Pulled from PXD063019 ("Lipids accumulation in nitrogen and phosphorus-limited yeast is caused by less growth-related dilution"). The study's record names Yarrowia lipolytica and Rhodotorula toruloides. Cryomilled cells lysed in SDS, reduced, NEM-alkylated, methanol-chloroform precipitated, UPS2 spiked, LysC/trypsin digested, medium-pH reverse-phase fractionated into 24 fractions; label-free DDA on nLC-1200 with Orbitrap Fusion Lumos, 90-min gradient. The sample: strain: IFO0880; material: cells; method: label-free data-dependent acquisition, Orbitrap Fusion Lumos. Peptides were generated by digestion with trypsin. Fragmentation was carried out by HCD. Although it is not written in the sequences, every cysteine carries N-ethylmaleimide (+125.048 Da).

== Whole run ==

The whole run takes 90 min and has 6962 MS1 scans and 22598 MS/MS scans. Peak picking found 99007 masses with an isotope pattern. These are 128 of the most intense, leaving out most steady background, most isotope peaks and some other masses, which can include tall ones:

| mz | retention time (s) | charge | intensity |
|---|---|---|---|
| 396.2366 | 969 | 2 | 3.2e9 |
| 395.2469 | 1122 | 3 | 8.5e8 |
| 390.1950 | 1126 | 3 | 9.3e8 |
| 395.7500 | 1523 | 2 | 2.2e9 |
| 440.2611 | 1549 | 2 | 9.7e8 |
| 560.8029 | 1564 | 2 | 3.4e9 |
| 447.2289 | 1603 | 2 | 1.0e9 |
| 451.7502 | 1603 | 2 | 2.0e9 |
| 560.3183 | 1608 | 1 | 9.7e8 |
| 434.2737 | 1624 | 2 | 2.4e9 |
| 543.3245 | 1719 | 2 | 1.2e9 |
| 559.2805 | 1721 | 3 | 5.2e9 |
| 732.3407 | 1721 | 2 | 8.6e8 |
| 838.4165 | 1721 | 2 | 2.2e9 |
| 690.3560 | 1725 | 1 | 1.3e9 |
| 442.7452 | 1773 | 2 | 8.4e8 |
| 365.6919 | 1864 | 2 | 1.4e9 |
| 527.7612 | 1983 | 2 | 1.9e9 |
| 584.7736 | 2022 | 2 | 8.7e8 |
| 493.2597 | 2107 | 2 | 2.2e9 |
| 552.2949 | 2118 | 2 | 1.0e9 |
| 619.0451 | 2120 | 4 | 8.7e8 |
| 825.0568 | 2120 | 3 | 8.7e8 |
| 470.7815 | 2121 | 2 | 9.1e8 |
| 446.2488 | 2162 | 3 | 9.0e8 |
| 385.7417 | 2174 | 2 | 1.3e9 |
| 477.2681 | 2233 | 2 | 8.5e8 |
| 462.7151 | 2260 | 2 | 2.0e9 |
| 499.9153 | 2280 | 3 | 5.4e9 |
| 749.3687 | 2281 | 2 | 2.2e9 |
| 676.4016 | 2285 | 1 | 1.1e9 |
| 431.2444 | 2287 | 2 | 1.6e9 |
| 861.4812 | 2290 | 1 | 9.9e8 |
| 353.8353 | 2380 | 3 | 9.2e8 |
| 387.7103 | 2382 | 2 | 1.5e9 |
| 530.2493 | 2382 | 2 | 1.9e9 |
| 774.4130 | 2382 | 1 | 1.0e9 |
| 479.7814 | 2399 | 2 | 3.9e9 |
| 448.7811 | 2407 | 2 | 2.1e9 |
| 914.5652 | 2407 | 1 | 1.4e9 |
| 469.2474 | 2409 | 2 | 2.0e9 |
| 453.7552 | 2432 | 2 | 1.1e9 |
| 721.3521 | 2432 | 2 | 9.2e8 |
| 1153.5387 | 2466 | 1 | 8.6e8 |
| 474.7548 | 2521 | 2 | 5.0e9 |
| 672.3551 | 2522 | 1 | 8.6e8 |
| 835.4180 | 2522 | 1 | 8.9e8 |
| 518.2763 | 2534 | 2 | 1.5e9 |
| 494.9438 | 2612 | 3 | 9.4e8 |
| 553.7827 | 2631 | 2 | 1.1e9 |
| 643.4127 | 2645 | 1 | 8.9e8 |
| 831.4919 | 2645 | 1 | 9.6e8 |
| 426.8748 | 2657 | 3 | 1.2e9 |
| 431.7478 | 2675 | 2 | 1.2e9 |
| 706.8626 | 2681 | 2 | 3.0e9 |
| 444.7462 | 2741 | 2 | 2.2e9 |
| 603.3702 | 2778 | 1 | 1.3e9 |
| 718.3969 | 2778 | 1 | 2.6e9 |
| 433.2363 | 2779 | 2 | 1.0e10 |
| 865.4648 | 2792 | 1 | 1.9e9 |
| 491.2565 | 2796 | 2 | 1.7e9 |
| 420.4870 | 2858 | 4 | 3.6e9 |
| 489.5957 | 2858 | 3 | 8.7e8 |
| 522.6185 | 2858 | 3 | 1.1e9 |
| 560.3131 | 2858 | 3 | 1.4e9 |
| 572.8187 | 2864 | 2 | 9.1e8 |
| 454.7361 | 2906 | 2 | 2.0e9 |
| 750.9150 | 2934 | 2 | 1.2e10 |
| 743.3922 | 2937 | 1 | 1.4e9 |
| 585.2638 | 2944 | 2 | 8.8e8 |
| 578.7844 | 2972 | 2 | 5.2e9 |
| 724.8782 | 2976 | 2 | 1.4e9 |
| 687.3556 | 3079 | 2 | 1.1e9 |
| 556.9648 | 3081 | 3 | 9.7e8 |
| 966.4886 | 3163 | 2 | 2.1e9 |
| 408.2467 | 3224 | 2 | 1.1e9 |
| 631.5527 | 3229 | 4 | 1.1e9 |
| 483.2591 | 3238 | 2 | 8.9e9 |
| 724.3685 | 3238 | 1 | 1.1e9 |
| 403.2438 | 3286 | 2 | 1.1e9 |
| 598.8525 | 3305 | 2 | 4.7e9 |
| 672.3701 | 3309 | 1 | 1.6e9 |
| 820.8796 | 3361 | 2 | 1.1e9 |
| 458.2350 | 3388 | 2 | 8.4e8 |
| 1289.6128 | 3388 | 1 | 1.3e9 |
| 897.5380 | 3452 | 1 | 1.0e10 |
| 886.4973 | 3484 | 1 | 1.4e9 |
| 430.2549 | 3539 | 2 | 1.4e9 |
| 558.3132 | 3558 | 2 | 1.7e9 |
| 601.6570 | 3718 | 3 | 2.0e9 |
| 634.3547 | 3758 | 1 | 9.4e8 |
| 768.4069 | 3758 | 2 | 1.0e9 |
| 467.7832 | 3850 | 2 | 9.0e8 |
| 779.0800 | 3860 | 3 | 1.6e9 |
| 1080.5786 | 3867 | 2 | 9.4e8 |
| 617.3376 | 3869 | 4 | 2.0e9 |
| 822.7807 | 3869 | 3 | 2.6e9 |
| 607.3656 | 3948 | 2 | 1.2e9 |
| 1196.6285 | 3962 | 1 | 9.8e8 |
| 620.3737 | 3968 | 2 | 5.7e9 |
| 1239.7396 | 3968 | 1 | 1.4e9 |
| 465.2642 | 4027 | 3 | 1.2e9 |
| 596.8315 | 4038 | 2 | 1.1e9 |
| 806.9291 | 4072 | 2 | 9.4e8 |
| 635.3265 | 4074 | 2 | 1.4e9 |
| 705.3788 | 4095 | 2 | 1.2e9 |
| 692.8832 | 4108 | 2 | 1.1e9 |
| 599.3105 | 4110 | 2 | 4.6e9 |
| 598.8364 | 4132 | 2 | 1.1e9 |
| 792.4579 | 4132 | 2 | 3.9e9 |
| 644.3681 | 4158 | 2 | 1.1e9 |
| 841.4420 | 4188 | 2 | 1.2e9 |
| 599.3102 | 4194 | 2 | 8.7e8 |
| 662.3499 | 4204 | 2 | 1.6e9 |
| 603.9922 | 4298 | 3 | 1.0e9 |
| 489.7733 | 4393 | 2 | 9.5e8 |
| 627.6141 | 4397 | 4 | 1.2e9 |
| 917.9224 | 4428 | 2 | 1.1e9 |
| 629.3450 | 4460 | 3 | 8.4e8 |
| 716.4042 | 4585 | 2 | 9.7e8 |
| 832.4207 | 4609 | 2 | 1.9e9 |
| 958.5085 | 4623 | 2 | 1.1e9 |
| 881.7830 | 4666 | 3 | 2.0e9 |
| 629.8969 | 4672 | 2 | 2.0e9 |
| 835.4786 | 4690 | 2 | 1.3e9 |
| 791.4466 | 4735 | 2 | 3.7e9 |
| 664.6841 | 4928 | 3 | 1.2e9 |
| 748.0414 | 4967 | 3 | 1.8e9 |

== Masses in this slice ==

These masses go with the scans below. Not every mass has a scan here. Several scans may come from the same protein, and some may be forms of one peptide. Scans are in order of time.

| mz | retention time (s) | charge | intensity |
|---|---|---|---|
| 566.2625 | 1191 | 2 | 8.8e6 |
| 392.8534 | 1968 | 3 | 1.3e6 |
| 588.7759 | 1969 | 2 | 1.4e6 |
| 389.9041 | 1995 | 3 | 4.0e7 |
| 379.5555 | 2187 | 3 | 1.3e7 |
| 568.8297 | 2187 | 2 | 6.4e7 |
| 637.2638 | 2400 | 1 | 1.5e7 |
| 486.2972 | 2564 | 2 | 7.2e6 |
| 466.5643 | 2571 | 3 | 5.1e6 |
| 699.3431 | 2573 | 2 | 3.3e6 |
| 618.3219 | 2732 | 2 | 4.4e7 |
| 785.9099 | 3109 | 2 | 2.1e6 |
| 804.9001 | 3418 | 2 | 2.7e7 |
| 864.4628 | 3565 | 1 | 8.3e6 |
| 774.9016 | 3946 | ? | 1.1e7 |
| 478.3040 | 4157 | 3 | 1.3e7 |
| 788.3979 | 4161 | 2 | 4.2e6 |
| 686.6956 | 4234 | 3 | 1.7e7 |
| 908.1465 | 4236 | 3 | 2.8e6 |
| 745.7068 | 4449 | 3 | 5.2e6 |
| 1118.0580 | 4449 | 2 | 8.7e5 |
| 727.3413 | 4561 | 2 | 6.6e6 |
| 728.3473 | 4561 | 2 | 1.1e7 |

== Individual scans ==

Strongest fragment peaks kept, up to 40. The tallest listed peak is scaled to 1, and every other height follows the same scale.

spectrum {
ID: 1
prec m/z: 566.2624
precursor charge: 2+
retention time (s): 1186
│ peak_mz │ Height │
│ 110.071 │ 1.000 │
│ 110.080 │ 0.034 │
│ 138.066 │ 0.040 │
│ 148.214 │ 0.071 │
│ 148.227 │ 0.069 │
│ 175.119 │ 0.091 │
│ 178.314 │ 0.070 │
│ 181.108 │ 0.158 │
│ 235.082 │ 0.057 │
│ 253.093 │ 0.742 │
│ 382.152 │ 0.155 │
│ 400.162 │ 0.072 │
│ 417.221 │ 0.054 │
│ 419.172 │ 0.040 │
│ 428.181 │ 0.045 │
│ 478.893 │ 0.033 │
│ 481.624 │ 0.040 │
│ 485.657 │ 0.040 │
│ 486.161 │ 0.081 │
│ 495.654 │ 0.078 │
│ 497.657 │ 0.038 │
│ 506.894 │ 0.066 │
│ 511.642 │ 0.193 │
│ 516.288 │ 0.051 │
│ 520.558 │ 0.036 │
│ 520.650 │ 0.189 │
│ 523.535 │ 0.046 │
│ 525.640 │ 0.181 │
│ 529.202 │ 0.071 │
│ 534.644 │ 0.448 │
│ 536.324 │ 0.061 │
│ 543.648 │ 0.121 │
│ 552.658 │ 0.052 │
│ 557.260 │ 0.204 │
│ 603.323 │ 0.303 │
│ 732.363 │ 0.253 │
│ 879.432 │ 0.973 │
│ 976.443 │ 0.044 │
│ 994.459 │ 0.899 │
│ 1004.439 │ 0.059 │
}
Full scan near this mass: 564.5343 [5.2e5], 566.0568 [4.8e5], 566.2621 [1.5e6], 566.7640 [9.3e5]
Call: HDFESVNQR (99%)
Protein: DNA-directed RNA polymerases I and III subunit RPAC2 (Rt10032_c03g1448, A0A511KAR3)
Labelled peaks: H immonium (110.071), y1 (175.119), b2-H2O (235.082), b2 (253.093), b3-H2O (382.152), b3 (400.162), y3 (417.221), y4 (516.288), b4 (529.202), prec-H2O^2 (557.260), y5 (603.323), y6 (732.363), y7 (879.432), y8-H2O (976.443), y8 (994.459)

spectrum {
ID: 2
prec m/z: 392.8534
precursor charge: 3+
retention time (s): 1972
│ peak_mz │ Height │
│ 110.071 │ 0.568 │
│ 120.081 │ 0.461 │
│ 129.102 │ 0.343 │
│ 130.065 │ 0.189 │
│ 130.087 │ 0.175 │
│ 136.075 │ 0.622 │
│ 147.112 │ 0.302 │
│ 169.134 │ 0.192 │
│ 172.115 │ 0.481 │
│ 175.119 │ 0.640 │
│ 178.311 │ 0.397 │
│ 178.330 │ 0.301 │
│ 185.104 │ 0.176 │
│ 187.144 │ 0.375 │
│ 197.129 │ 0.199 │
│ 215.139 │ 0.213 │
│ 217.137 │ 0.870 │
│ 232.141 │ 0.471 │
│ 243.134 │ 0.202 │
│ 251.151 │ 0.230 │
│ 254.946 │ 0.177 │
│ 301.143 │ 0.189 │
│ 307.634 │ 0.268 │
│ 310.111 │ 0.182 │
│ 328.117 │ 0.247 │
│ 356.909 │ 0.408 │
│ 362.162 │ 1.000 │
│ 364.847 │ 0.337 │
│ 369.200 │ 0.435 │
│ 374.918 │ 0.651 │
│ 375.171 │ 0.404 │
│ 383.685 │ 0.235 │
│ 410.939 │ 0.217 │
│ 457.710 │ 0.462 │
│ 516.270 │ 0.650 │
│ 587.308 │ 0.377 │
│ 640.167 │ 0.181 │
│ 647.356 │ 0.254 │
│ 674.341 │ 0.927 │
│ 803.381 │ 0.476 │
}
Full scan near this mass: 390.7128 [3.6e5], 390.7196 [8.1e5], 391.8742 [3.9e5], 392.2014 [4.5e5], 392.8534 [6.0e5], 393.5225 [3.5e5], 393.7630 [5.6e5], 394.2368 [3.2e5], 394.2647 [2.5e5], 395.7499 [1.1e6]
Call: MLEESAFHGR (99%)
Protein: Derlin (FGENESH: predicted gene_1.390, A0A0K3C4I1)
Labelled peaks: H immonium (110.071), F immonium (120.081), y1 (175.119), y3^2 (185.104), int. LE-CO (215.139), a2 (217.137), y2 (232.141), int. LE (243.134), y3 (369.200), y8-H2O^2 (457.710), y4 (516.270), y5 (587.308), y6 (674.341), y7 (803.381)

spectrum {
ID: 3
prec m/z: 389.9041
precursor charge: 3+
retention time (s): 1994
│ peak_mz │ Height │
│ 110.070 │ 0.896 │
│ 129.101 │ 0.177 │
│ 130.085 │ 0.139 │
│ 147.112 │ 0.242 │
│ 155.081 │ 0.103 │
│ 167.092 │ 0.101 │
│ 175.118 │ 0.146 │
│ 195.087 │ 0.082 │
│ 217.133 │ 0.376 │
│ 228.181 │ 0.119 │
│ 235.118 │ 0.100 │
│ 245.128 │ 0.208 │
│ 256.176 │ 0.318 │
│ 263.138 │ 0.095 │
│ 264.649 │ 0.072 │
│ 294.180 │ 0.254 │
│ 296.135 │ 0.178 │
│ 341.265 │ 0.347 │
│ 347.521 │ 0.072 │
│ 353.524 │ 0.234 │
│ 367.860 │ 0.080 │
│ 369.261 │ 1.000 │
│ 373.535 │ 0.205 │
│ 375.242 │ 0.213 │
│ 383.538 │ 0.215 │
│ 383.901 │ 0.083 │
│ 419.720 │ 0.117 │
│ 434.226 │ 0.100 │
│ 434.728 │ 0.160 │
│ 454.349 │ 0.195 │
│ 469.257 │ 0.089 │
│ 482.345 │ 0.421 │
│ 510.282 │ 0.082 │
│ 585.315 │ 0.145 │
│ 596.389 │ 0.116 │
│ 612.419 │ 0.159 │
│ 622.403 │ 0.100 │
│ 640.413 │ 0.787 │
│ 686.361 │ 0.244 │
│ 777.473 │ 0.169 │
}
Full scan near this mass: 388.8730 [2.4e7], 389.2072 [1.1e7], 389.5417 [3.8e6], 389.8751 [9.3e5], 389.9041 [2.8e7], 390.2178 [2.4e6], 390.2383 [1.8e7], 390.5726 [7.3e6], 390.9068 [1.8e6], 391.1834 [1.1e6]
Call: RVILTGHPFK (99%)
Protein: BY PROTMAP: gi|342320593|gb|EGU12533.1| Ribosome biogenesis protein tsr1 [Rhodotorula glutinis ATCC 204091] (FGENESH: predicted gene_12.9, A0A0K3CM15)
Labelled peaks: H immonium (110.070), y1-H2O (129.101), y1-NH3 (130.085), y1 (147.112), int. GH-CO (167.092), int. GH (195.087), int. PF-CO (217.133), a2 (228.181), int. HP (235.118), int. PF (245.128), b2 (256.176), y4^2 (264.649), y2 (294.180), int. TGH (296.135), a3 (341.265), b3 (369.261), prec-H2O^3 (383.901), a4 (454.349), b4 (482.345), y4-H2O (510.282), y5 (585.315), a6 (612.419), b6-H2O (622.403), b6 (640.413), y6 (686.361), b7 (777.473)

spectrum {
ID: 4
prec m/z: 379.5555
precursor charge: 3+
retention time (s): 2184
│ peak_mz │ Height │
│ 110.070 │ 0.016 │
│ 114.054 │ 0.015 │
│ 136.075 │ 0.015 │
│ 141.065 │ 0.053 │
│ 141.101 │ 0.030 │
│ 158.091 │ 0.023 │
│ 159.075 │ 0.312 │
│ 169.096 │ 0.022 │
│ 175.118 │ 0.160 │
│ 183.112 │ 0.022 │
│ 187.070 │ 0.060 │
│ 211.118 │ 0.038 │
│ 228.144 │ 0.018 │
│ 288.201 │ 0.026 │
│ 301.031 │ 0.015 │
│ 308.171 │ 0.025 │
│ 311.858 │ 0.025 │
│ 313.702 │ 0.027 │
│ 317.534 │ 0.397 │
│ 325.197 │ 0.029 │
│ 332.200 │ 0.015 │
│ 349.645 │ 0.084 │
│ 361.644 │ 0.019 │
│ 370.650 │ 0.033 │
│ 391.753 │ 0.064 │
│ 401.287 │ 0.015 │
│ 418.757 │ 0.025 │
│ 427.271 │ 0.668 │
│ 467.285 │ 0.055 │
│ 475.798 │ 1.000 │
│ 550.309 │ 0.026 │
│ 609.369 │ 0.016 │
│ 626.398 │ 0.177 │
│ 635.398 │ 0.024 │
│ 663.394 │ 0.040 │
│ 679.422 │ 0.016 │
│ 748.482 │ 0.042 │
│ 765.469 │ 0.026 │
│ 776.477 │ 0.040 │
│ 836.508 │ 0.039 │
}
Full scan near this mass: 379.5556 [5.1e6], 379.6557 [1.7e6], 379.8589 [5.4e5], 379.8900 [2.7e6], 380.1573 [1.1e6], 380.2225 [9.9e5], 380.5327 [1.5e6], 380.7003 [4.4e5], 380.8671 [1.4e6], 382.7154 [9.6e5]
Call: DAPARPQLLR (99%)
Protein: Threonylcarbamoyl-AMP synthase (AAT19DRAFT_11763, A0A2S9ZWG7)
Labelled peaks: int. AP-CO (141.101), y1-NH3 (158.091), a2 (159.075), int. AP (169.096), y1 (175.118), b2 (187.070), int. AR (228.144), y2 (288.201), y5^2 (313.702), y8^3 (317.534), int. PAR (325.197), y6^2 (391.753), y3 (401.287), y7-NH3^2 (418.757), y7^2 (427.271), y8-NH3^2 (467.285), y8^2 (475.798), int. PARPQ (550.309), y5-NH3 (609.369), y5 (626.398), int. PARPQL (663.394), y6-NH3 (765.469), y7-NH3 (836.508)

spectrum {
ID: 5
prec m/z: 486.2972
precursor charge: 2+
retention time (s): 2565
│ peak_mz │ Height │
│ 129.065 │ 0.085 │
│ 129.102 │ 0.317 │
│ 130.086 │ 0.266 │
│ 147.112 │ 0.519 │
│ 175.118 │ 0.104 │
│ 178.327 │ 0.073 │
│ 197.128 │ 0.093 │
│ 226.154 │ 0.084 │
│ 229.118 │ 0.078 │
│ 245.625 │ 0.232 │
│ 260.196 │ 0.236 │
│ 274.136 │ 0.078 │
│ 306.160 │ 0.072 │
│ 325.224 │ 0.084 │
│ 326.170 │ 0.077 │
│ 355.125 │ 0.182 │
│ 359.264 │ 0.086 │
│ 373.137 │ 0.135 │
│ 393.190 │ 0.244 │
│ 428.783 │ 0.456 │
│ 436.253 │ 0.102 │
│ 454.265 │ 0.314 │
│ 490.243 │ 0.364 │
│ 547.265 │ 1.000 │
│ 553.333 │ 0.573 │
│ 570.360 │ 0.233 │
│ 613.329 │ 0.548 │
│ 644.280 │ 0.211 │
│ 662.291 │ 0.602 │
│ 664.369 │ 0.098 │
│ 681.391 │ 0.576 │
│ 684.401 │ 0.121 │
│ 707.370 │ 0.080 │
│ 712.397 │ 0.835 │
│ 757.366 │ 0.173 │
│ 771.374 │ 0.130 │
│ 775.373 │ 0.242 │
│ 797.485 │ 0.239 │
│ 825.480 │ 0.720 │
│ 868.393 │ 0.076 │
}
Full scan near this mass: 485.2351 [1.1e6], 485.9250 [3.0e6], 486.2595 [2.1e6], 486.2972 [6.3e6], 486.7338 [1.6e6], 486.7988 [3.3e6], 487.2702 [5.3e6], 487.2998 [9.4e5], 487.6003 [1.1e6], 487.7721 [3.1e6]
Call: DRLVEVLK (70%)
Protein: Protein YAE1 (RHTO0S_08e00738g, A0A061B0L6), if the peptide is right
Labelled peaks: y1-H2O (129.102), y1-NH3 (130.086), y1 (147.112), y2 (260.196), y3 (359.264), y7^2 (428.783), b5 (613.329), a6 (684.401), b6 (712.397), a7 (797.485), b7 (825.480)
Probable co-eluting peptide: KPVEVQLDGPSMR [z=3] - y1 (175.118), b2 (226.154), y2 (306.160), b3 (325.224), y3 (393.190), b4 (454.265), y4 (490.243), y5 (547.265), b5 (553.333), y6 (662.291), b6 (681.391), y7 (775.373)

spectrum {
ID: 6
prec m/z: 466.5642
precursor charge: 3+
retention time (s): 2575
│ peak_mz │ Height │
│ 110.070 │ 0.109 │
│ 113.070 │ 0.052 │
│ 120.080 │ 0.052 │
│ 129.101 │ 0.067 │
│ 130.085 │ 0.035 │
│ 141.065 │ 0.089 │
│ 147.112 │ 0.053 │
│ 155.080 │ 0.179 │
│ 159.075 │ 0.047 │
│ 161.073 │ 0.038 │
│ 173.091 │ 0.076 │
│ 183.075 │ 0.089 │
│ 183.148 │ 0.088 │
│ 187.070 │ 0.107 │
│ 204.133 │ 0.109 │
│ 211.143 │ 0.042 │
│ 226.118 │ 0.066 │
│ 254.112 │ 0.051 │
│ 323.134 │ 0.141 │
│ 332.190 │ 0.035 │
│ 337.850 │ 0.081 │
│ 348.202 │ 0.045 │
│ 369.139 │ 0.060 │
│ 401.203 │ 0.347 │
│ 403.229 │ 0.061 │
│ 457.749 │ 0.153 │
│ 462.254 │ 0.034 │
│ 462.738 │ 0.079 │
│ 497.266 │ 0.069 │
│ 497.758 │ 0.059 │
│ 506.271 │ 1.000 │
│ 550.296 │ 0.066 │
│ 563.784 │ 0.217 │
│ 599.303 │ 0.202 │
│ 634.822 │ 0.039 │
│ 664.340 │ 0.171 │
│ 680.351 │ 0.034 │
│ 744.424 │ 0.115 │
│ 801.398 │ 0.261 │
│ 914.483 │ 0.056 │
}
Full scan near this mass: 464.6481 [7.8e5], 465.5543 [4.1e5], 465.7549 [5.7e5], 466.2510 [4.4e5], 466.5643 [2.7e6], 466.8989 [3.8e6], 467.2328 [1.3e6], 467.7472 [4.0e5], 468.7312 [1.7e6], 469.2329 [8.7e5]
Call: EAADPLHNFAQGK (99%)
Protein: Cdk-related kinase 1 (FGENESH: predicted gene_9.440, A0A0K3CJW7)
Labelled peaks: H immonium (110.070), F immonium (120.080), y1-H2O (129.101), y1-NH3 (130.085), y1 (147.112), int. AD-CO (159.075), a2 (173.091), b2-H2O (183.075), int. PL-CO (183.148), int. AD (187.070), y2 (204.133), int. PL (211.143), b3-H2O (254.112), y3 (332.190), int. PLH (348.202), b4-H2O (369.139), y7^2 (401.203), y4 (403.229), y8^2 (457.749), y9-NH3^2 (497.758), y9^2 (506.271), y5 (550.296), y10^2 (563.784), y11^2 (599.303), y12^2 (634.822), y6 (664.340), int. PLHNFA (680.351), y7 (801.398), y8 (914.483)

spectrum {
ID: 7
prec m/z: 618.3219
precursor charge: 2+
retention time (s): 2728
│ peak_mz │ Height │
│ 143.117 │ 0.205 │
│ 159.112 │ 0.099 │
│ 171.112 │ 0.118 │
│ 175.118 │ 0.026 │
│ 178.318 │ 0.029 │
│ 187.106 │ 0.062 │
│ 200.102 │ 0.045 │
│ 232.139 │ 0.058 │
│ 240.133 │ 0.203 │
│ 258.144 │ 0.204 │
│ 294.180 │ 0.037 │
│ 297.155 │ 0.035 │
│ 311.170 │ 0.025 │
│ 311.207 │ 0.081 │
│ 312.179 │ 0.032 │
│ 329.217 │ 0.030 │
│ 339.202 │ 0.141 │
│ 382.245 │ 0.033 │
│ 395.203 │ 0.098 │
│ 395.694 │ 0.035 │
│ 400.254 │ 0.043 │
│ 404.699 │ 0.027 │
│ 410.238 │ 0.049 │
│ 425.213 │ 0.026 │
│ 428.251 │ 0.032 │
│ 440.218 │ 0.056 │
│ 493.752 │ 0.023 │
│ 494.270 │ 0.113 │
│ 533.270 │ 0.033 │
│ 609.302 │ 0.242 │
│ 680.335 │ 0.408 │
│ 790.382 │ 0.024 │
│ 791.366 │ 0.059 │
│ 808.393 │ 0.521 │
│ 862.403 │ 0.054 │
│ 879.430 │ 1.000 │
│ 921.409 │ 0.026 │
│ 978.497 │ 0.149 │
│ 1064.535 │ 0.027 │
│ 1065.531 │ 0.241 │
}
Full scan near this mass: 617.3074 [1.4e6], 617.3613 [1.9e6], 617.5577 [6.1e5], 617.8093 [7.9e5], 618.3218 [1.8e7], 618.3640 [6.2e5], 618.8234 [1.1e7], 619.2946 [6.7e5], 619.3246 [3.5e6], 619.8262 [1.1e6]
Call: GLSVAQADVYGR (50%); GISVAQADVYGR (50%)
These differ only by I and L, which have the same mass.
Protein: Cyclin-dependent protein kinase inhibitor (FGENESH: predicted gene_7.247, A0A0K3CLC3)
Labelled peaks (first sequence): a2 (143.117), int. SV-CO (159.112), b2 (171.112), y1 (175.118), int. SV (187.106), int. AQ (200.102), y2 (232.139), b3-H2O (240.133), b3 (258.144), b4-H2O (339.202), y3 (395.203), y7-H2O^2 (395.694), a5 (400.254), y7^2 (404.699), b5-H2O (410.238), b5 (428.251), y8^2 (440.218), y4 (494.270), y10^2 (533.270), y5 (609.302), y6 (680.335), y7-H2O (790.382), y7-NH3 (791.366), y7 (808.393), y8-NH3 (862.403), y8 (879.430), y9 (978.497), y10 (1065.531)

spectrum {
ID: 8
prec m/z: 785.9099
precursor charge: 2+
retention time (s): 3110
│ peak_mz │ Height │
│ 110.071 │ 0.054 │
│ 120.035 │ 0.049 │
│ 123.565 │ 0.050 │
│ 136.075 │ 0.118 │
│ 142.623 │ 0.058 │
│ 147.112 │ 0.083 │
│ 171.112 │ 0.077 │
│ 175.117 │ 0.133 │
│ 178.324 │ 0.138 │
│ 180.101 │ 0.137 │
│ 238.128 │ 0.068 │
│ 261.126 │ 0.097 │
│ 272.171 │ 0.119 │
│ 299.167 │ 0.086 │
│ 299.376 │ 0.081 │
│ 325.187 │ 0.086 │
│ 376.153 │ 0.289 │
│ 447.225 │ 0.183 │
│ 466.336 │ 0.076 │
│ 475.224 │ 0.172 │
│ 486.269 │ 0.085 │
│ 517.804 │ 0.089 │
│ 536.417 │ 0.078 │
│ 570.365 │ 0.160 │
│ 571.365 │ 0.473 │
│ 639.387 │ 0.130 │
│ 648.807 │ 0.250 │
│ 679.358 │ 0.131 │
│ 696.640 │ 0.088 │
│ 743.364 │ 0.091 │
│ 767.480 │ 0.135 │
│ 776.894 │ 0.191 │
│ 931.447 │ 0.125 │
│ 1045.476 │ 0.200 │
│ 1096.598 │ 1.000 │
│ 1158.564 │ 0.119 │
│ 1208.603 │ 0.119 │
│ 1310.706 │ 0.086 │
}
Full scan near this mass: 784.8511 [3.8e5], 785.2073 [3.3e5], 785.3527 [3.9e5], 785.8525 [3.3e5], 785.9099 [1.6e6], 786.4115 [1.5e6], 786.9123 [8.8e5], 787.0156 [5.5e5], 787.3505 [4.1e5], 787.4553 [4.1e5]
Call: LM(ox)DVPVIATEQNPK (90%)
Protein: BY PROTMAP: gi|342321441|gb|EGU13375.1| putative Chloride channel [Rhodotorula glutinis ATCC 204091] (FGENESH: predicted gene_2.631, A0A0K3CEH9)
Labelled peaks: y1 (147.112), b2 (261.126), b3 (376.153), a4 (447.225), b4 (475.224), y4 (486.269), prec-H2O^2 (776.894), y10 (1096.598), y12 (1310.706)

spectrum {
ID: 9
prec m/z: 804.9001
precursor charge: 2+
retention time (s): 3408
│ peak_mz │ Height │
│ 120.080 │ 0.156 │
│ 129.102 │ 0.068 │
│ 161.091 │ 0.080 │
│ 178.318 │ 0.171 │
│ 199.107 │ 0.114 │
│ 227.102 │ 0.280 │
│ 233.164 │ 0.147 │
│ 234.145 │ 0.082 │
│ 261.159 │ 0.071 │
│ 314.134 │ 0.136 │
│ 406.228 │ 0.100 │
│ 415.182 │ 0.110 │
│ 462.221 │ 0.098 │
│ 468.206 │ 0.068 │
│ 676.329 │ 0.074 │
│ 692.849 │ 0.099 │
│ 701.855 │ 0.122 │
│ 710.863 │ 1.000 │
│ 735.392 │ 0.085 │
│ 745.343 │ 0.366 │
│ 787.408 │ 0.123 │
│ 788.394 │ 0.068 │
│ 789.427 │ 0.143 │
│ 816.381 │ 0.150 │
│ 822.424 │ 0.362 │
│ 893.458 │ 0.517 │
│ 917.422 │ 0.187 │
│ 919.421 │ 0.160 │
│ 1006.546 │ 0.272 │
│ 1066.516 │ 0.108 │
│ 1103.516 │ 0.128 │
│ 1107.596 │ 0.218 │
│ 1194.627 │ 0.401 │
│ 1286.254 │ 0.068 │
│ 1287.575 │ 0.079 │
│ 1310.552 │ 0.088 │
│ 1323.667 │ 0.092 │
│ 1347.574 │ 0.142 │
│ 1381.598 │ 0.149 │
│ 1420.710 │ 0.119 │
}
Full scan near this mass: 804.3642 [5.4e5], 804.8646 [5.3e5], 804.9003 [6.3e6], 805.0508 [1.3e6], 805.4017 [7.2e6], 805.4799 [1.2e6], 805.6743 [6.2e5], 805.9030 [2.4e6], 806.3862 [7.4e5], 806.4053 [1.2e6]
Call: TSPESTLASSLETASK (99%)
Protein: Threonylcarbamoyl-AMP synthase (AAT19DRAFT_11763, A0A2S9ZWG7)
Labelled peaks: y1-H2O (129.102), a2 (161.091), int. PE-CO (199.107), int. PE (227.102), y2 (234.145), int. SPE (314.134), y4 (406.228), b4 (415.182), y14-H2O^2 (701.855), y14^2 (710.863), y7 (735.392), y8 (822.424), y9 (893.458), y10 (1006.546), y11 (1107.596), y12 (1194.627), y13 (1323.667), y14 (1420.710)

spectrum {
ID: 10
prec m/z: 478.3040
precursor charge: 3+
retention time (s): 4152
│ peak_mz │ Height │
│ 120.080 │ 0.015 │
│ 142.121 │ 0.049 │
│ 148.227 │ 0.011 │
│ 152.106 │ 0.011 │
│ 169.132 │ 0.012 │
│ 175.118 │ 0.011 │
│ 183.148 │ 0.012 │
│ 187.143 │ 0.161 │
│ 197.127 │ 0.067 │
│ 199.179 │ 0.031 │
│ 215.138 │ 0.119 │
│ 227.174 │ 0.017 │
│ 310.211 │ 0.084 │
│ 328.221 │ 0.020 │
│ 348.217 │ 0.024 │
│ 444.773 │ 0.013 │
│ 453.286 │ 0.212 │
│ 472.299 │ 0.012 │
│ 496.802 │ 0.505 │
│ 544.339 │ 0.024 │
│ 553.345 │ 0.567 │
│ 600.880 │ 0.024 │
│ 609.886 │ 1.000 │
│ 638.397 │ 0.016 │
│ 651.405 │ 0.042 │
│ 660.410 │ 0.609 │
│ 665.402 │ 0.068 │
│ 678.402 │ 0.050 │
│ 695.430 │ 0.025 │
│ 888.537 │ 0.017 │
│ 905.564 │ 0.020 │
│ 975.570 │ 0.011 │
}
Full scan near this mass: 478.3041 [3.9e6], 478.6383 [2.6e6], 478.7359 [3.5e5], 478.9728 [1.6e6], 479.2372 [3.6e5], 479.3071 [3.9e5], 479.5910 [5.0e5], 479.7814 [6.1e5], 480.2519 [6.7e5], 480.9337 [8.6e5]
Call: ITLLSPLPGRLPR (99%)
Protein: Polynucleotide 5'-hydroxyl-kinase GRC3 (CLP1, A0A0K3CKY7)
Labelled peaks: y1 (175.118), a2 (187.143), b2-H2O (197.127), int. LL-CO (199.179), b2 (215.138), int. LL (227.174), b3-H2O (310.211), b3 (328.221), y6^2 (348.217), y8-NH3^2 (444.773), y8^2 (453.286), prec-H2O^3 (472.299), y9^2 (496.802), y10-H2O^2 (544.339), y10^2 (553.345), y11-H2O^2 (600.880), y11^2 (609.886), y12-H2O^2 (651.405), y12^2 (660.410), y6-NH3 (678.402), y6 (695.430), y8-NH3 (888.537), y8 (905.564), y9-NH3 (975.570)

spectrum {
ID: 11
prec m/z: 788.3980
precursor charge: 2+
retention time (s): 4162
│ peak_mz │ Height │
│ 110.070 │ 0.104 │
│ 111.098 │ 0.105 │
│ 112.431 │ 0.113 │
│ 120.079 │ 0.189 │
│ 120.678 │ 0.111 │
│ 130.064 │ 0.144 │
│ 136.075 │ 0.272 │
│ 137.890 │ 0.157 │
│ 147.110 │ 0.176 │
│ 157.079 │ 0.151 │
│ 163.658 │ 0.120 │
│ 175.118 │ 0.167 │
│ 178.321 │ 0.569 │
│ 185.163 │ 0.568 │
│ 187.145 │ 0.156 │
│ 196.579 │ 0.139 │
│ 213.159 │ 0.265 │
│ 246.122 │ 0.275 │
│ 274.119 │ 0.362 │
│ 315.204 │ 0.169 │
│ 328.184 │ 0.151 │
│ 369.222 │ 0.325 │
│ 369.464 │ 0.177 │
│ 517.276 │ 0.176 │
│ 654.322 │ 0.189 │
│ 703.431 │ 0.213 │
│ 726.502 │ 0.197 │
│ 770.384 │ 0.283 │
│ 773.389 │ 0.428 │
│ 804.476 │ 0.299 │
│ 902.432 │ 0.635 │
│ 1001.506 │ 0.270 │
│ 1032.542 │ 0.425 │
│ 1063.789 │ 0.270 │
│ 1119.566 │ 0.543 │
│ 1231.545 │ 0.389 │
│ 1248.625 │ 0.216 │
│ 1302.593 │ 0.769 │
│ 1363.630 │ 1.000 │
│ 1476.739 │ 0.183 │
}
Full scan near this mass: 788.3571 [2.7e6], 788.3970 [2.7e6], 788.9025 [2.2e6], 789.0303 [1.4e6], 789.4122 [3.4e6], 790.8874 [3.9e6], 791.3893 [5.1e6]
Call: VLDESCTATLASLK (99%)
Protein: Proteophosphoglycan 5 (FGENESH: predicted gene_15.211, A0A0K3CN60)
Labelled peaks: y1 (147.110), a2 (185.163), b2 (213.159), b3 (328.184), y7 (703.431), y8 (804.476), y9 (1032.542), y10 (1119.566), y11 (1248.625), y12 (1363.630), y13 (1476.739)

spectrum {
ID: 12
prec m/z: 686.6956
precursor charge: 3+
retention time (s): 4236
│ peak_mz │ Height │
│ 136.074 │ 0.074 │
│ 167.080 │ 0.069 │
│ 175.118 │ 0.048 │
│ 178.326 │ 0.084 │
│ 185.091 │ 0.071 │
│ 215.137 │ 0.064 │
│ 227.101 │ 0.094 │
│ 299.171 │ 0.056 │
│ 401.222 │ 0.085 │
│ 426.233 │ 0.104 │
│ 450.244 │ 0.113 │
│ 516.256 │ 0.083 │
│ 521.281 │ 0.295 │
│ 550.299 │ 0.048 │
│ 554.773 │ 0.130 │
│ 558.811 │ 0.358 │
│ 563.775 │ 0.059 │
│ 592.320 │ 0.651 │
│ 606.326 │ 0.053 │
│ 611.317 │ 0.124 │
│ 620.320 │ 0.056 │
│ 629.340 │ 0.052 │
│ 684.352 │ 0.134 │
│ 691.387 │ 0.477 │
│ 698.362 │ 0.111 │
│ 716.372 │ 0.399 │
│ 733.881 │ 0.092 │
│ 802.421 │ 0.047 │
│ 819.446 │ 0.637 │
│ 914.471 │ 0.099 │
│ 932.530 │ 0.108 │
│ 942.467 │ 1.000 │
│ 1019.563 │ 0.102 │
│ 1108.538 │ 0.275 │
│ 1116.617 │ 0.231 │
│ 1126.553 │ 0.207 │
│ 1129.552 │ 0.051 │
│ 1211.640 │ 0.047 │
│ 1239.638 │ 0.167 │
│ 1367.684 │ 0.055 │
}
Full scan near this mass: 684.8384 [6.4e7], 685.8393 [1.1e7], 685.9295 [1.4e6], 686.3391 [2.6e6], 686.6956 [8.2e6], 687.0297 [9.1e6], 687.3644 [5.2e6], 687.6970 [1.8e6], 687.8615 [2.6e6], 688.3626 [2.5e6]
Call: RPFDLSPEPSIQVAAFQR (99%)
Protein: BY PROTMAP: gi|342319001|gb|EGU10953.1| Proteophosphoglycan ppg4 [Rhodotorula glutinis ATCC 204091] (FGENESH: predicted gene_14.145, A0A0K3CM50)
Labelled peaks: int. SP-H2O (167.080), y1 (175.118), int. SP (185.091), int. PE (227.101), int. QVA (299.171), int. PSIQ (426.233), y3 (450.244), b4 (516.256), y4 (521.281), y10-NH3^2 (550.299), b10-H2O^2 (554.773), y10^2 (558.811), b10^2 (563.775), y5 (592.320), b11-H2O^2 (611.317), b11^2 (620.320), b5 (629.340), b12^2 (684.352), y6 (691.387), b6-H2O (698.362), b6 (716.372), b13^2 (733.881), y7-NH3 (802.421), y7 (819.446), a8 (914.471), y8 (932.530), b8 (942.467), y9 (1019.563), b10-H2O (1108.538), y10 (1116.617), b10 (1126.553), a11 (1211.640), b11 (1239.638), b12 (1367.684)

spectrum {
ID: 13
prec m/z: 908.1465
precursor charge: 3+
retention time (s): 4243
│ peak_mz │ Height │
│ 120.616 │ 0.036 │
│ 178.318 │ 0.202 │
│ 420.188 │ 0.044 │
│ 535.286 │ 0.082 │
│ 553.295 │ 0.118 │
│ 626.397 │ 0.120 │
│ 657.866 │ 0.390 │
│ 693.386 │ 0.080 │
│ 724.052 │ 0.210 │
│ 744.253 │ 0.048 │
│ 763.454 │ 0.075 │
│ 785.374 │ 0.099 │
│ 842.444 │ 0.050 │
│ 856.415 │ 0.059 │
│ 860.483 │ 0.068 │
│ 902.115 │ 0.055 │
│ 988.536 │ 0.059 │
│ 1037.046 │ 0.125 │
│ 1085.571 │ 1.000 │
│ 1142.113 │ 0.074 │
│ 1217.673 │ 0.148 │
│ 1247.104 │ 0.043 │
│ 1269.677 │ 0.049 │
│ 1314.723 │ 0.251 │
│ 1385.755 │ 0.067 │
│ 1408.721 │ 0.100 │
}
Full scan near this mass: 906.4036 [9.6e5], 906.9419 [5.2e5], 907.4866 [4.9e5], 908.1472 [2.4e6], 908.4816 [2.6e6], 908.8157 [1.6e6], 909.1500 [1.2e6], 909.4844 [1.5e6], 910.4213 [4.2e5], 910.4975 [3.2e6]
Call: SPGPTLPPIQSFDAPPQTQHPILQR (90%)
Protein: Cdk-related kinase 1 (FGENESH: predicted gene_9.440, A0A0K3CJW7)
Labelled peaks: b6-H2O (535.286), b6 (553.295), y5 (626.397), y11^2 (657.866), y12^2 (693.386), y6 (763.454), b9 (860.483), b10 (988.536), y18^2 (1037.046), y19^2 (1085.571), y20^2 (1142.113), y10 (1217.673), y23^2 (1269.677), y11 (1314.723), y12 (1385.755)

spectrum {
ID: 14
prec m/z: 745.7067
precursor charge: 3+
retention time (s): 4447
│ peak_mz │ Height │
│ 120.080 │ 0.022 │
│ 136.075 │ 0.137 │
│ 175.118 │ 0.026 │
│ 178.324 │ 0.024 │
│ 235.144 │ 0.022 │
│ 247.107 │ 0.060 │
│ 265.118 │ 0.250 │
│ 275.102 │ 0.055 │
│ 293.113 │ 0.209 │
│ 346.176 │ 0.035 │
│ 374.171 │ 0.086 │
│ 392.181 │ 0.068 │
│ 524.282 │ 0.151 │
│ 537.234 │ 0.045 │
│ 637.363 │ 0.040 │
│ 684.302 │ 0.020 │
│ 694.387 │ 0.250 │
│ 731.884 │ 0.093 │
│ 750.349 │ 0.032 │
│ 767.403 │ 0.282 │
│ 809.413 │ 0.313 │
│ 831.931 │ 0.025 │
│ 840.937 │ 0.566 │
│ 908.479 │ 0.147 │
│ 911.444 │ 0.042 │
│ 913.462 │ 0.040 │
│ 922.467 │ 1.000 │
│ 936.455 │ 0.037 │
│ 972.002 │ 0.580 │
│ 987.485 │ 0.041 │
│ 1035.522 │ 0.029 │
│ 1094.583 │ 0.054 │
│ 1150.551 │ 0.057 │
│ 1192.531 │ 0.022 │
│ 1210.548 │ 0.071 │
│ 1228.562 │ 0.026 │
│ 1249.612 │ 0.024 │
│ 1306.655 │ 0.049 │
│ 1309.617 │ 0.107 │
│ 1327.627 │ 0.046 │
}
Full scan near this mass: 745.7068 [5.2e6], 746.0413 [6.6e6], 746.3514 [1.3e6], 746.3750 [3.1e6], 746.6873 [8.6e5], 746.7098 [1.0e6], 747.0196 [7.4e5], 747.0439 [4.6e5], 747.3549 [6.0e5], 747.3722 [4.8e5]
Call: EYVYFARPDSVVDGISVYR (99%)
Protein: Amidophosphoribosyltransferase (RHTO0S_07e06106g, A0A061AZL1)
Labelled peaks: F immonium (120.080), Y immonium (136.075), y1 (175.118), a2 (265.118), b2-H2O (275.102), b2 (293.113), b3-H2O (374.171), b3 (392.181), y4 (524.282), b4-H2O (537.234), y5 (637.363), b5-H2O (684.302), y6 (694.387), y13^2 (731.884), y14^2 (767.403), y7 (809.413), y15-H2O^2 (831.931), y15^2 (840.937), y8 (908.479), b7-H2O (911.444), y16-H2O^2 (913.462), y16^2 (922.467), y17^2 (972.002), y10 (1094.583), b10-H2O (1210.548), b10 (1228.562), y12 (1306.655), b11-H2O (1309.617), b11 (1327.627)

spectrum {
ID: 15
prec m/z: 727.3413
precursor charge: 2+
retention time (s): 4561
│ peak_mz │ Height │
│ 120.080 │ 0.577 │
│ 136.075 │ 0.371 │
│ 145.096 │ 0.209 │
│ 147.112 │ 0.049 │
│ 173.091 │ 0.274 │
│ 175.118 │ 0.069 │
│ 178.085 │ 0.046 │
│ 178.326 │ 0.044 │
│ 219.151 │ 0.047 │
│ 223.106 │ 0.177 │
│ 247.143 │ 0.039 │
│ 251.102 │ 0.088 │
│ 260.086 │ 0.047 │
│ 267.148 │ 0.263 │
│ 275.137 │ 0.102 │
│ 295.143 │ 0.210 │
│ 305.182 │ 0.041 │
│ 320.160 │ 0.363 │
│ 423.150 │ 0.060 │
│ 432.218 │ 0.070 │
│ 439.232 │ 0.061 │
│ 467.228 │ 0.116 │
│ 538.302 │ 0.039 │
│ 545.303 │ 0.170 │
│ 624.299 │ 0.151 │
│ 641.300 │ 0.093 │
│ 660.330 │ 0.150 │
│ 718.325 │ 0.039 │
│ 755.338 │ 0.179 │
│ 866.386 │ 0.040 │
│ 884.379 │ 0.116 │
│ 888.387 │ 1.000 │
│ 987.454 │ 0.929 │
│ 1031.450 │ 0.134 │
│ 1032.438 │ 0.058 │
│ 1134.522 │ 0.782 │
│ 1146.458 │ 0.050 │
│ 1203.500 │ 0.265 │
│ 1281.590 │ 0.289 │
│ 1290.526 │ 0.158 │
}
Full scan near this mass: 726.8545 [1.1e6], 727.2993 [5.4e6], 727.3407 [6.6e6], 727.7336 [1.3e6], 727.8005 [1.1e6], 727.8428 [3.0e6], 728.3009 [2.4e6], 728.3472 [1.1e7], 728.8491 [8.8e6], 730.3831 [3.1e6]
Call: TAFFVCDIQER (99%)
Protein: BY PROTMAP: gi|342321441|gb|EGU13375.1| putative Chloride channel [Rhodotorula glutinis ATCC 204091] (FGENESH: predicted gene_2.631, A0A0K3CEH9)
Labelled peaks: F immonium (120.080), a2 (145.096), b2 (173.091), y1 (175.118), int. FV-CO (219.151), int. FV (247.143), int. FF-CO (267.148), int. FF (295.143), b3 (320.160), y3 (432.218), a4 (439.232), b4 (467.228), y4 (545.303), y9^2 (641.300), y5 (660.330), y6 (888.387), y7 (987.454), y8 (1134.522), y9 (1281.590)
Probable co-eluting peptide: YSGDFEMGFDASK [z=2] - y1 (147.112), b2 (251.102), y3 (305.182), b4 (423.150), y6 (624.299), y7 (755.338), y8 (884.379), y9 (1031.450), y11 (1203.500), y12 (1290.526)

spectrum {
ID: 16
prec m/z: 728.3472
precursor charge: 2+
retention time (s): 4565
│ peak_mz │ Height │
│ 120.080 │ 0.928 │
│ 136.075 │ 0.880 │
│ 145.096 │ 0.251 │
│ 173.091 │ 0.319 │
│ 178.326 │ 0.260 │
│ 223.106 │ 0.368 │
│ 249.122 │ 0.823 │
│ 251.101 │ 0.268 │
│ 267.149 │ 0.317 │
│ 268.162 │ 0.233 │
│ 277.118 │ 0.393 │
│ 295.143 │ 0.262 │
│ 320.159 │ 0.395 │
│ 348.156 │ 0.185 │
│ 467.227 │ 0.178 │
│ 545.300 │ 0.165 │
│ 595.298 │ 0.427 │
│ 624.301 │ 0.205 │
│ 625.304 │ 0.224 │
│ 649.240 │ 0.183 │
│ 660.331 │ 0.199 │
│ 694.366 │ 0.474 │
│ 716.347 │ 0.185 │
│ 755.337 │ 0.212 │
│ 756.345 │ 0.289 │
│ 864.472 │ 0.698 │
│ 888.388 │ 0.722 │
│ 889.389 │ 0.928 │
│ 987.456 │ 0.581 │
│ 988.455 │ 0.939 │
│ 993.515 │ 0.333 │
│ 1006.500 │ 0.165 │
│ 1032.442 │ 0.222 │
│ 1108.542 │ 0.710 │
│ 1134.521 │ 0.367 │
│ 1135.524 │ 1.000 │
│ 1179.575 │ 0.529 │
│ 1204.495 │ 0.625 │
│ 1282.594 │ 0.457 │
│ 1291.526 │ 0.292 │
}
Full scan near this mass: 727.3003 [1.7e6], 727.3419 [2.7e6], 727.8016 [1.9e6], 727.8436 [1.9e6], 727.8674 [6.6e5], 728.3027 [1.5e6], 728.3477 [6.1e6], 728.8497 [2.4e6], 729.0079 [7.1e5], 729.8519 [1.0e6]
Call: TAFFVCDIQER selected as M+2 (99%)
Protein: BY PROTMAP: gi|342321441|gb|EGU13375.1| putative Chloride channel [Rhodotorula glutinis ATCC 204091] (FGENESH: predicted gene_2.631, A0A0K3CEH9)
Labelled peaks: F immonium (120.080), a2 (145.096), b2 (173.091), b3 (320.159), b4 (467.227), y4 (545.300), y5 (660.331), y6 (888.388), y6 iso1 (889.389), y7 (987.456), y7 iso1 (988.455), y8 (1134.521), y8 iso1 (1135.524)

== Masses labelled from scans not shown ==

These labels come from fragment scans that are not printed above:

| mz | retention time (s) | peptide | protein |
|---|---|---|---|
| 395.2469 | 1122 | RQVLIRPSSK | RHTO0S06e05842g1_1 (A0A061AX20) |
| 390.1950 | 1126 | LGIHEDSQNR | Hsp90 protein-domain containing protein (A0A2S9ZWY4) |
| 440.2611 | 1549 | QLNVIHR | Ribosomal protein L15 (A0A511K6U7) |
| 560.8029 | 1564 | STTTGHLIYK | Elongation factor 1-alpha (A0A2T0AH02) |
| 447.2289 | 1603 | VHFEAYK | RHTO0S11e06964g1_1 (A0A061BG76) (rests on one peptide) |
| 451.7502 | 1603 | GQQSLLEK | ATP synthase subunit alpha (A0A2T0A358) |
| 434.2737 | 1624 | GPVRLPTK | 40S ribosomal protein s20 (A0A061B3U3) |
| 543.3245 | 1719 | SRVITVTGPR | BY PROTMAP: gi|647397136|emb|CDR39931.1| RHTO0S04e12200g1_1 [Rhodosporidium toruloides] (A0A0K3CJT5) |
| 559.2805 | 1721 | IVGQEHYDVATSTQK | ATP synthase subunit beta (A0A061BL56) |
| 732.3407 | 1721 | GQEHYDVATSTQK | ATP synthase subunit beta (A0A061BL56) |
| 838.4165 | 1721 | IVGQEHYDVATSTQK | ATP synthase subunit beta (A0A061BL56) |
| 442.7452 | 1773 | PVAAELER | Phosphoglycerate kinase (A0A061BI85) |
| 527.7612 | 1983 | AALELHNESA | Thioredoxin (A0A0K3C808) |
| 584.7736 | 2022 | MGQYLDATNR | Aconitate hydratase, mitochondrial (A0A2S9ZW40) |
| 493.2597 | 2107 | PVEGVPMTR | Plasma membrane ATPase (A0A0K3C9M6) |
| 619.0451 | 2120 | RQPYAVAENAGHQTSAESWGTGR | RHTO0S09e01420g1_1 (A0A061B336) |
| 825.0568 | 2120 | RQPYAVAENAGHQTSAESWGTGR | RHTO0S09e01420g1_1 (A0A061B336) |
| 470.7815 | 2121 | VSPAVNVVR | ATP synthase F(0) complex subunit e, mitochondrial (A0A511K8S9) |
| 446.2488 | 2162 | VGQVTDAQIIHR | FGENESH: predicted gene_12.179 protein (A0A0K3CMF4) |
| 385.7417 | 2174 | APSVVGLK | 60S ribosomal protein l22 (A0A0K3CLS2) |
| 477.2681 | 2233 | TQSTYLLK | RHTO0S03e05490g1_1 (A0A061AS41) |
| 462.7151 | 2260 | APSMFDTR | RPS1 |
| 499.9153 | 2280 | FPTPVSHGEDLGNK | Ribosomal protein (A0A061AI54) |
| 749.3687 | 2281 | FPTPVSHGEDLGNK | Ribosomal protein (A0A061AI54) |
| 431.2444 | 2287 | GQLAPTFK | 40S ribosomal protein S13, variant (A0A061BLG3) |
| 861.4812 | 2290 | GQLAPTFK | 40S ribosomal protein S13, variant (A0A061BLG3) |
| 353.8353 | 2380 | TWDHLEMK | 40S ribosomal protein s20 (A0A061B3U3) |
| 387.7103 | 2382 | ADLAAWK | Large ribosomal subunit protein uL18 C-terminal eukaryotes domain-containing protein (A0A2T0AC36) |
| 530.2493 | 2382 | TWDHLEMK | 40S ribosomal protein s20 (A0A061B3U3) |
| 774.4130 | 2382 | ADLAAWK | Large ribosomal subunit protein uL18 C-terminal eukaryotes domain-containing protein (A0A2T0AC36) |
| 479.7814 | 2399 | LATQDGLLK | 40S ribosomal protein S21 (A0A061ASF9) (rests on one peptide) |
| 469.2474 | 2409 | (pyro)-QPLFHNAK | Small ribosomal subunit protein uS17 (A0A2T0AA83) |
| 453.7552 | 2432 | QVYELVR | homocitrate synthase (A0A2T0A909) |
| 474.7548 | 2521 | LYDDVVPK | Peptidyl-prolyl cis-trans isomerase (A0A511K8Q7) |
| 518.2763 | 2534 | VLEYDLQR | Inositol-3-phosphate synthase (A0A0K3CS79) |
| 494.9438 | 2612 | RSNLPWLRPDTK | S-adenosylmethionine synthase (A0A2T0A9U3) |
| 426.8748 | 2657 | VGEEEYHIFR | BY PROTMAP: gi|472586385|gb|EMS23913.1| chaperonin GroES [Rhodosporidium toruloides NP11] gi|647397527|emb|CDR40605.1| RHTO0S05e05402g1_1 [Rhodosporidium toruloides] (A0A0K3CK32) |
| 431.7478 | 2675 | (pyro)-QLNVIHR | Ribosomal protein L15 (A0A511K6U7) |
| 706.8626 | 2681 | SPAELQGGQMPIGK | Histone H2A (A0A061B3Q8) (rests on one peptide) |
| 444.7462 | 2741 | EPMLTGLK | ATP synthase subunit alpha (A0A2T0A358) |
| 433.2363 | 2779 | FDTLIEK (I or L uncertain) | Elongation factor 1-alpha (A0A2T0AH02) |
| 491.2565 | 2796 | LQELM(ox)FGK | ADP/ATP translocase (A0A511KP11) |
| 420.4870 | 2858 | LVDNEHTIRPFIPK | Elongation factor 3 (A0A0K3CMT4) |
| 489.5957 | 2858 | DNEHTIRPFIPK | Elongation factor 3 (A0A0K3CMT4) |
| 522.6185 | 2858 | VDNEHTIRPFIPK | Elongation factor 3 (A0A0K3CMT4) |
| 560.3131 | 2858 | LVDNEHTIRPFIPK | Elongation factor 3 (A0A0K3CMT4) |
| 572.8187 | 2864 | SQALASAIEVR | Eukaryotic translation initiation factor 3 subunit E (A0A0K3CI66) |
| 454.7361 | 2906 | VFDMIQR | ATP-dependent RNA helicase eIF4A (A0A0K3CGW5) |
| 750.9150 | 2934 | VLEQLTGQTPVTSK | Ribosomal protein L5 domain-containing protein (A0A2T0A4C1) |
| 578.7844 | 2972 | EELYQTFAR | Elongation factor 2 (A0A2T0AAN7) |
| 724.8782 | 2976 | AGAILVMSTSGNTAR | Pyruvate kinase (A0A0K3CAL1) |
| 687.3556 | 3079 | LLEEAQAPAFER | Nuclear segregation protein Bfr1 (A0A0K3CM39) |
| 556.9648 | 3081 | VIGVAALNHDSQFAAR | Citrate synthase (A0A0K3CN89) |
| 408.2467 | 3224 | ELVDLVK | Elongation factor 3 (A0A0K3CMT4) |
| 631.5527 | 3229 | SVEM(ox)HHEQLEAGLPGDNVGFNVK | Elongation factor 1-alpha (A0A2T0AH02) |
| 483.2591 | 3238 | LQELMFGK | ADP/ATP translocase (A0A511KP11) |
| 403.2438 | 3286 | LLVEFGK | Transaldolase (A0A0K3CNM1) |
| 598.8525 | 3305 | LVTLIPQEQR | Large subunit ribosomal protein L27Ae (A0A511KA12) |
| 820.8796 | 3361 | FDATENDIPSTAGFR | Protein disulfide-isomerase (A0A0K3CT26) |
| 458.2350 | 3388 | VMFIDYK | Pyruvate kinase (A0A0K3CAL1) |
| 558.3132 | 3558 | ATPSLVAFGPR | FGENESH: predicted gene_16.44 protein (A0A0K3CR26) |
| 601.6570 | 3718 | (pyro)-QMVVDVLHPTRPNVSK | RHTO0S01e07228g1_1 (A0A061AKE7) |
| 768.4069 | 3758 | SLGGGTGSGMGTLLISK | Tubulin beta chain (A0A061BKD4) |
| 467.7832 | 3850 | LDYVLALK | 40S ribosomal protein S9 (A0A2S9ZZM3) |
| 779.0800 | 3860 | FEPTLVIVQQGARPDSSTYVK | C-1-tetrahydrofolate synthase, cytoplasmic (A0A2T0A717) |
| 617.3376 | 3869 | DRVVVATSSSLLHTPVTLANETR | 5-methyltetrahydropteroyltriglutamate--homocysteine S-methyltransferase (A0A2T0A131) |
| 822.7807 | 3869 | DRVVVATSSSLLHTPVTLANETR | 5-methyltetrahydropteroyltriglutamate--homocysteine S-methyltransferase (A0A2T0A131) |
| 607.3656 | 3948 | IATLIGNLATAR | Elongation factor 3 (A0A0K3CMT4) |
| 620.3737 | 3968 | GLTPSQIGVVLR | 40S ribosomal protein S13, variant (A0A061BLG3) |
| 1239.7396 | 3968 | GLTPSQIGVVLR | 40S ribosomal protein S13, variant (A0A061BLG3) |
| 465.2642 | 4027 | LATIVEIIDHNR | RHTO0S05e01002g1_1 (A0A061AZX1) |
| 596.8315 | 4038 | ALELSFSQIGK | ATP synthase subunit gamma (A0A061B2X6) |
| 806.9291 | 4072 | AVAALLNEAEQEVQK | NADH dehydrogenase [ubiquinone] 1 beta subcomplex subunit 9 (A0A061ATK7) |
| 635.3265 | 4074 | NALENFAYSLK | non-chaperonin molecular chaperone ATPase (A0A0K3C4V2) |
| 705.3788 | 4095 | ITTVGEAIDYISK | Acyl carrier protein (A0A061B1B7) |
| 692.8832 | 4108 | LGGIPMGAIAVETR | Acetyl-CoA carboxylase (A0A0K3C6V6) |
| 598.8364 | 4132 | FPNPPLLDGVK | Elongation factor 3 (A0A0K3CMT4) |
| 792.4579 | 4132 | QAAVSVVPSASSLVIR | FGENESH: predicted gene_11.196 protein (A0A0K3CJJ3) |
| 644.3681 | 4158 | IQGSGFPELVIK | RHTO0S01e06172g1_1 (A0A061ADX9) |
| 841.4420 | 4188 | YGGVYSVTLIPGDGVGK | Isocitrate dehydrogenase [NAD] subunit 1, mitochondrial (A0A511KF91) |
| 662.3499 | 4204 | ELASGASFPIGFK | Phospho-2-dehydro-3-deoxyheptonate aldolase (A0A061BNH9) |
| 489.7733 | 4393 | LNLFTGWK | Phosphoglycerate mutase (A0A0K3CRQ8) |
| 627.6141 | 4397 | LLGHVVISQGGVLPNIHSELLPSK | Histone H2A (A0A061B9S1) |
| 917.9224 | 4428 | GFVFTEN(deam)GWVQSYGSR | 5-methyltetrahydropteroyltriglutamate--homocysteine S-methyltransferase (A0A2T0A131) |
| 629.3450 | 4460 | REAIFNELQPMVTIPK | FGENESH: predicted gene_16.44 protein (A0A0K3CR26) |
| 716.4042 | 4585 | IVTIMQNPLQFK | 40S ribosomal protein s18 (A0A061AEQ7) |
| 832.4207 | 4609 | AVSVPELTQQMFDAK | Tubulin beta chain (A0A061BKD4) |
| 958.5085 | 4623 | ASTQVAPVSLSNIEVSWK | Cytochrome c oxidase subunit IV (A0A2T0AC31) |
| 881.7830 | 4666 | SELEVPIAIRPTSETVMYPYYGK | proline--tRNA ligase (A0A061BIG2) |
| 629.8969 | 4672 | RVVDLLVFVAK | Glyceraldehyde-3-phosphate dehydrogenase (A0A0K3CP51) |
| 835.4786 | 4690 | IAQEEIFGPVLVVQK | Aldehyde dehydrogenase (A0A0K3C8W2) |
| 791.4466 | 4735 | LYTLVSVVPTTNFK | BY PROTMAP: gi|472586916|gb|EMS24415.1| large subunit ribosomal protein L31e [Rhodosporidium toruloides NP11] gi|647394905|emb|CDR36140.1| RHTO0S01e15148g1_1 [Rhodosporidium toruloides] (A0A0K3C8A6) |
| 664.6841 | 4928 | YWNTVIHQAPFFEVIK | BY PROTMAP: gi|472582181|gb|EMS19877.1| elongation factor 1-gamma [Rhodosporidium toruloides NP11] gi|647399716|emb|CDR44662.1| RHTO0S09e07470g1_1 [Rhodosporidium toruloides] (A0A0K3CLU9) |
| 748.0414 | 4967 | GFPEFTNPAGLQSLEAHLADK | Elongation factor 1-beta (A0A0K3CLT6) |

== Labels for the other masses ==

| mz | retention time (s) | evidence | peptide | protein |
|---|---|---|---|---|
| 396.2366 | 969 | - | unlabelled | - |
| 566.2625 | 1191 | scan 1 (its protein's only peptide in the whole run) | HDFESVNQR | DNA-directed RNA polymerases I and III subunit RPAC2 (A0A511KAR3) (rests on one peptide) |
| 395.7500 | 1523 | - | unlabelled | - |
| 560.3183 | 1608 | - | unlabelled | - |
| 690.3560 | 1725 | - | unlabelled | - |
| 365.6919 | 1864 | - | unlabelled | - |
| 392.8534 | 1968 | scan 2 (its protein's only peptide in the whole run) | MLEESAFHGR | Derlin (A0A0K3C4I1) (rests on one peptide) |
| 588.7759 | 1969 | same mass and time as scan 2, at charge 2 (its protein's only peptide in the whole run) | MLEESAFHGR | Derlin (A0A0K3C4I1) (rests on one peptide) |
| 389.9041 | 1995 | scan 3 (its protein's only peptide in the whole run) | RVILTGHPFK | BY PROTMAP: gi|342320593|gb|EGU12533.1| Ribosome biogenesis protein tsr1 [Rhodotorula glutinis ATCC 204091] (A0A0K3CM15) (rests on one peptide) |
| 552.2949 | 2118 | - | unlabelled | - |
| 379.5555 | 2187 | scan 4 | DAPARPQLLR | Threonylcarbamoyl-AMP synthase (A0A2S9ZWG7) |
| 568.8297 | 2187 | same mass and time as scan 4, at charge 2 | DAPARPQLLR | Threonylcarbamoyl-AMP synthase (A0A2S9ZWG7) |
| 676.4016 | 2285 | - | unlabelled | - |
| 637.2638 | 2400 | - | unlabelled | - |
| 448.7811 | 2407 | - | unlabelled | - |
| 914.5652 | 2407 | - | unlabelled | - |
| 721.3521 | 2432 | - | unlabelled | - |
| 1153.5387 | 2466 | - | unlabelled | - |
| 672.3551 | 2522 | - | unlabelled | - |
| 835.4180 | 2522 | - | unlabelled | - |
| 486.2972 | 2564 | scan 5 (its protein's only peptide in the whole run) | DRLVEVLK (uncertain) | Protein YAE1 (A0A061B0L6), if the peptide is right (rests on one peptide) |
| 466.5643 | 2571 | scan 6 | EAADPLHNFAQGK | Cdk-related kinase 1 (A0A0K3CJW7) |
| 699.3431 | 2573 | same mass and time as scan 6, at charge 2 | EAADPLHNFAQGK | Cdk-related kinase 1 (A0A0K3CJW7) |
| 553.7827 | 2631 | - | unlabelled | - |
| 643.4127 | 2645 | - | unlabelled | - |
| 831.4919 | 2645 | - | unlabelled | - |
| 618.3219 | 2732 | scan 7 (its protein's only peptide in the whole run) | GLSVAQADVYGR (I or L uncertain) | Cyclin-dependent protein kinase inhibitor (A0A0K3CLC3) (rests on one peptide) |
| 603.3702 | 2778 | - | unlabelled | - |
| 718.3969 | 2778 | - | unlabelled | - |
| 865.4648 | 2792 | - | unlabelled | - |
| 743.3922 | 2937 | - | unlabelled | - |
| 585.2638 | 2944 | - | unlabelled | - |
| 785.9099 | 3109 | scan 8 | LM(ox)DVPVIATEQNPK | BY PROTMAP: gi|342321441|gb|EGU13375.1| putative Chloride channel [Rhodotorula glutinis ATCC 204091] (A0A0K3CEH9) |
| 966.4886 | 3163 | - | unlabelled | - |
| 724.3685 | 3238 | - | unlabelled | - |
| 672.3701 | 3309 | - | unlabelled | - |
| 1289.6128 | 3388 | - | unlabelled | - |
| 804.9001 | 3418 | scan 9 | TSPESTLASSLETASK | Threonylcarbamoyl-AMP synthase (A0A2S9ZWG7) |
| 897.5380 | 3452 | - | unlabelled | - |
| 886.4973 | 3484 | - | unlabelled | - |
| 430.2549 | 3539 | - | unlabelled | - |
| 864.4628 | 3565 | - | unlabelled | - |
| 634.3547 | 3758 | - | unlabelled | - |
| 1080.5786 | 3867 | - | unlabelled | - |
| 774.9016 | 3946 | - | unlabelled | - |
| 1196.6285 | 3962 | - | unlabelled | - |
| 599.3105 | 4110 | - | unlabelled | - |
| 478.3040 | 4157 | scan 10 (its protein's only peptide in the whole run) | ITLLSPLPGRLPR | CLP1 (rests on one peptide) |
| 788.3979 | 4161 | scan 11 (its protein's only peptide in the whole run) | VLDESCTATLASLK | Proteophosphoglycan 5 (A0A0K3CN60) (rests on one peptide) |
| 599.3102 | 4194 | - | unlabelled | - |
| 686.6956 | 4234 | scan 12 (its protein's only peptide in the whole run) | RPFDLSPEPSIQVAAFQR | BY PROTMAP: gi|342319001|gb|EGU10953.1| Proteophosphoglycan ppg4 [Rhodotorula glutinis ATCC 204091] (A0A0K3CM50) (rests on one peptide) |
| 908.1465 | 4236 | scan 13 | SPGPTLPPIQSFDAPPQTQHPILQR | Cdk-related kinase 1 (A0A0K3CJW7) |
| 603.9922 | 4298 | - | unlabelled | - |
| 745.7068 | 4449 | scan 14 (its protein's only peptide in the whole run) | EYVYFARPDSVVDGISVYR | Amidophosphoribosyltransferase (A0A061AZL1) (rests on one peptide) |
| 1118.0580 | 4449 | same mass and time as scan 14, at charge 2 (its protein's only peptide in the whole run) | EYVYFARPDSVVDGISVYR | Amidophosphoribosyltransferase (A0A061AZL1) (rests on one peptide) |
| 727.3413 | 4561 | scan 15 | TAFFVCDIQER | BY PROTMAP: gi|342321441|gb|EGU13375.1| putative Chloride channel [Rhodotorula glutinis ATCC 204091] (A0A0K3CEH9) |
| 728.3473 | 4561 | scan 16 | TAFFVCDIQER selected as M+2 | BY PROTMAP: gi|342321441|gb|EGU13375.1| putative Chloride channel [Rhodotorula glutinis ATCC 204091] (A0A0K3CEH9) |

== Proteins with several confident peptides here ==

- Scans 4 and 9: 2 peptides of Threonylcarbamoyl-AMP synthase (AAT19DRAFT_11763, A0A2S9ZWG7). These scans cover residues 34-59 of its 518 residues.
- Scans 6 and 13: 2 peptides of Cdk-related kinase 1 (FGENESH: predicted gene_9.440, A0A0K3CJW7). These scans cover residues 856-868 and 1134-1158 of its 1267 residues.
- Scans 8, 15 and 16: 2 peptides of BY PROTMAP: gi|342321441|gb|EGU13375.1| putative Chloride channel [Rhodotorula glutinis ATCC 204091] (FGENESH: predicted gene_2.631, A0A0K3CEH9). These scans cover residues 68-78 and 102-115 of its 279 residues.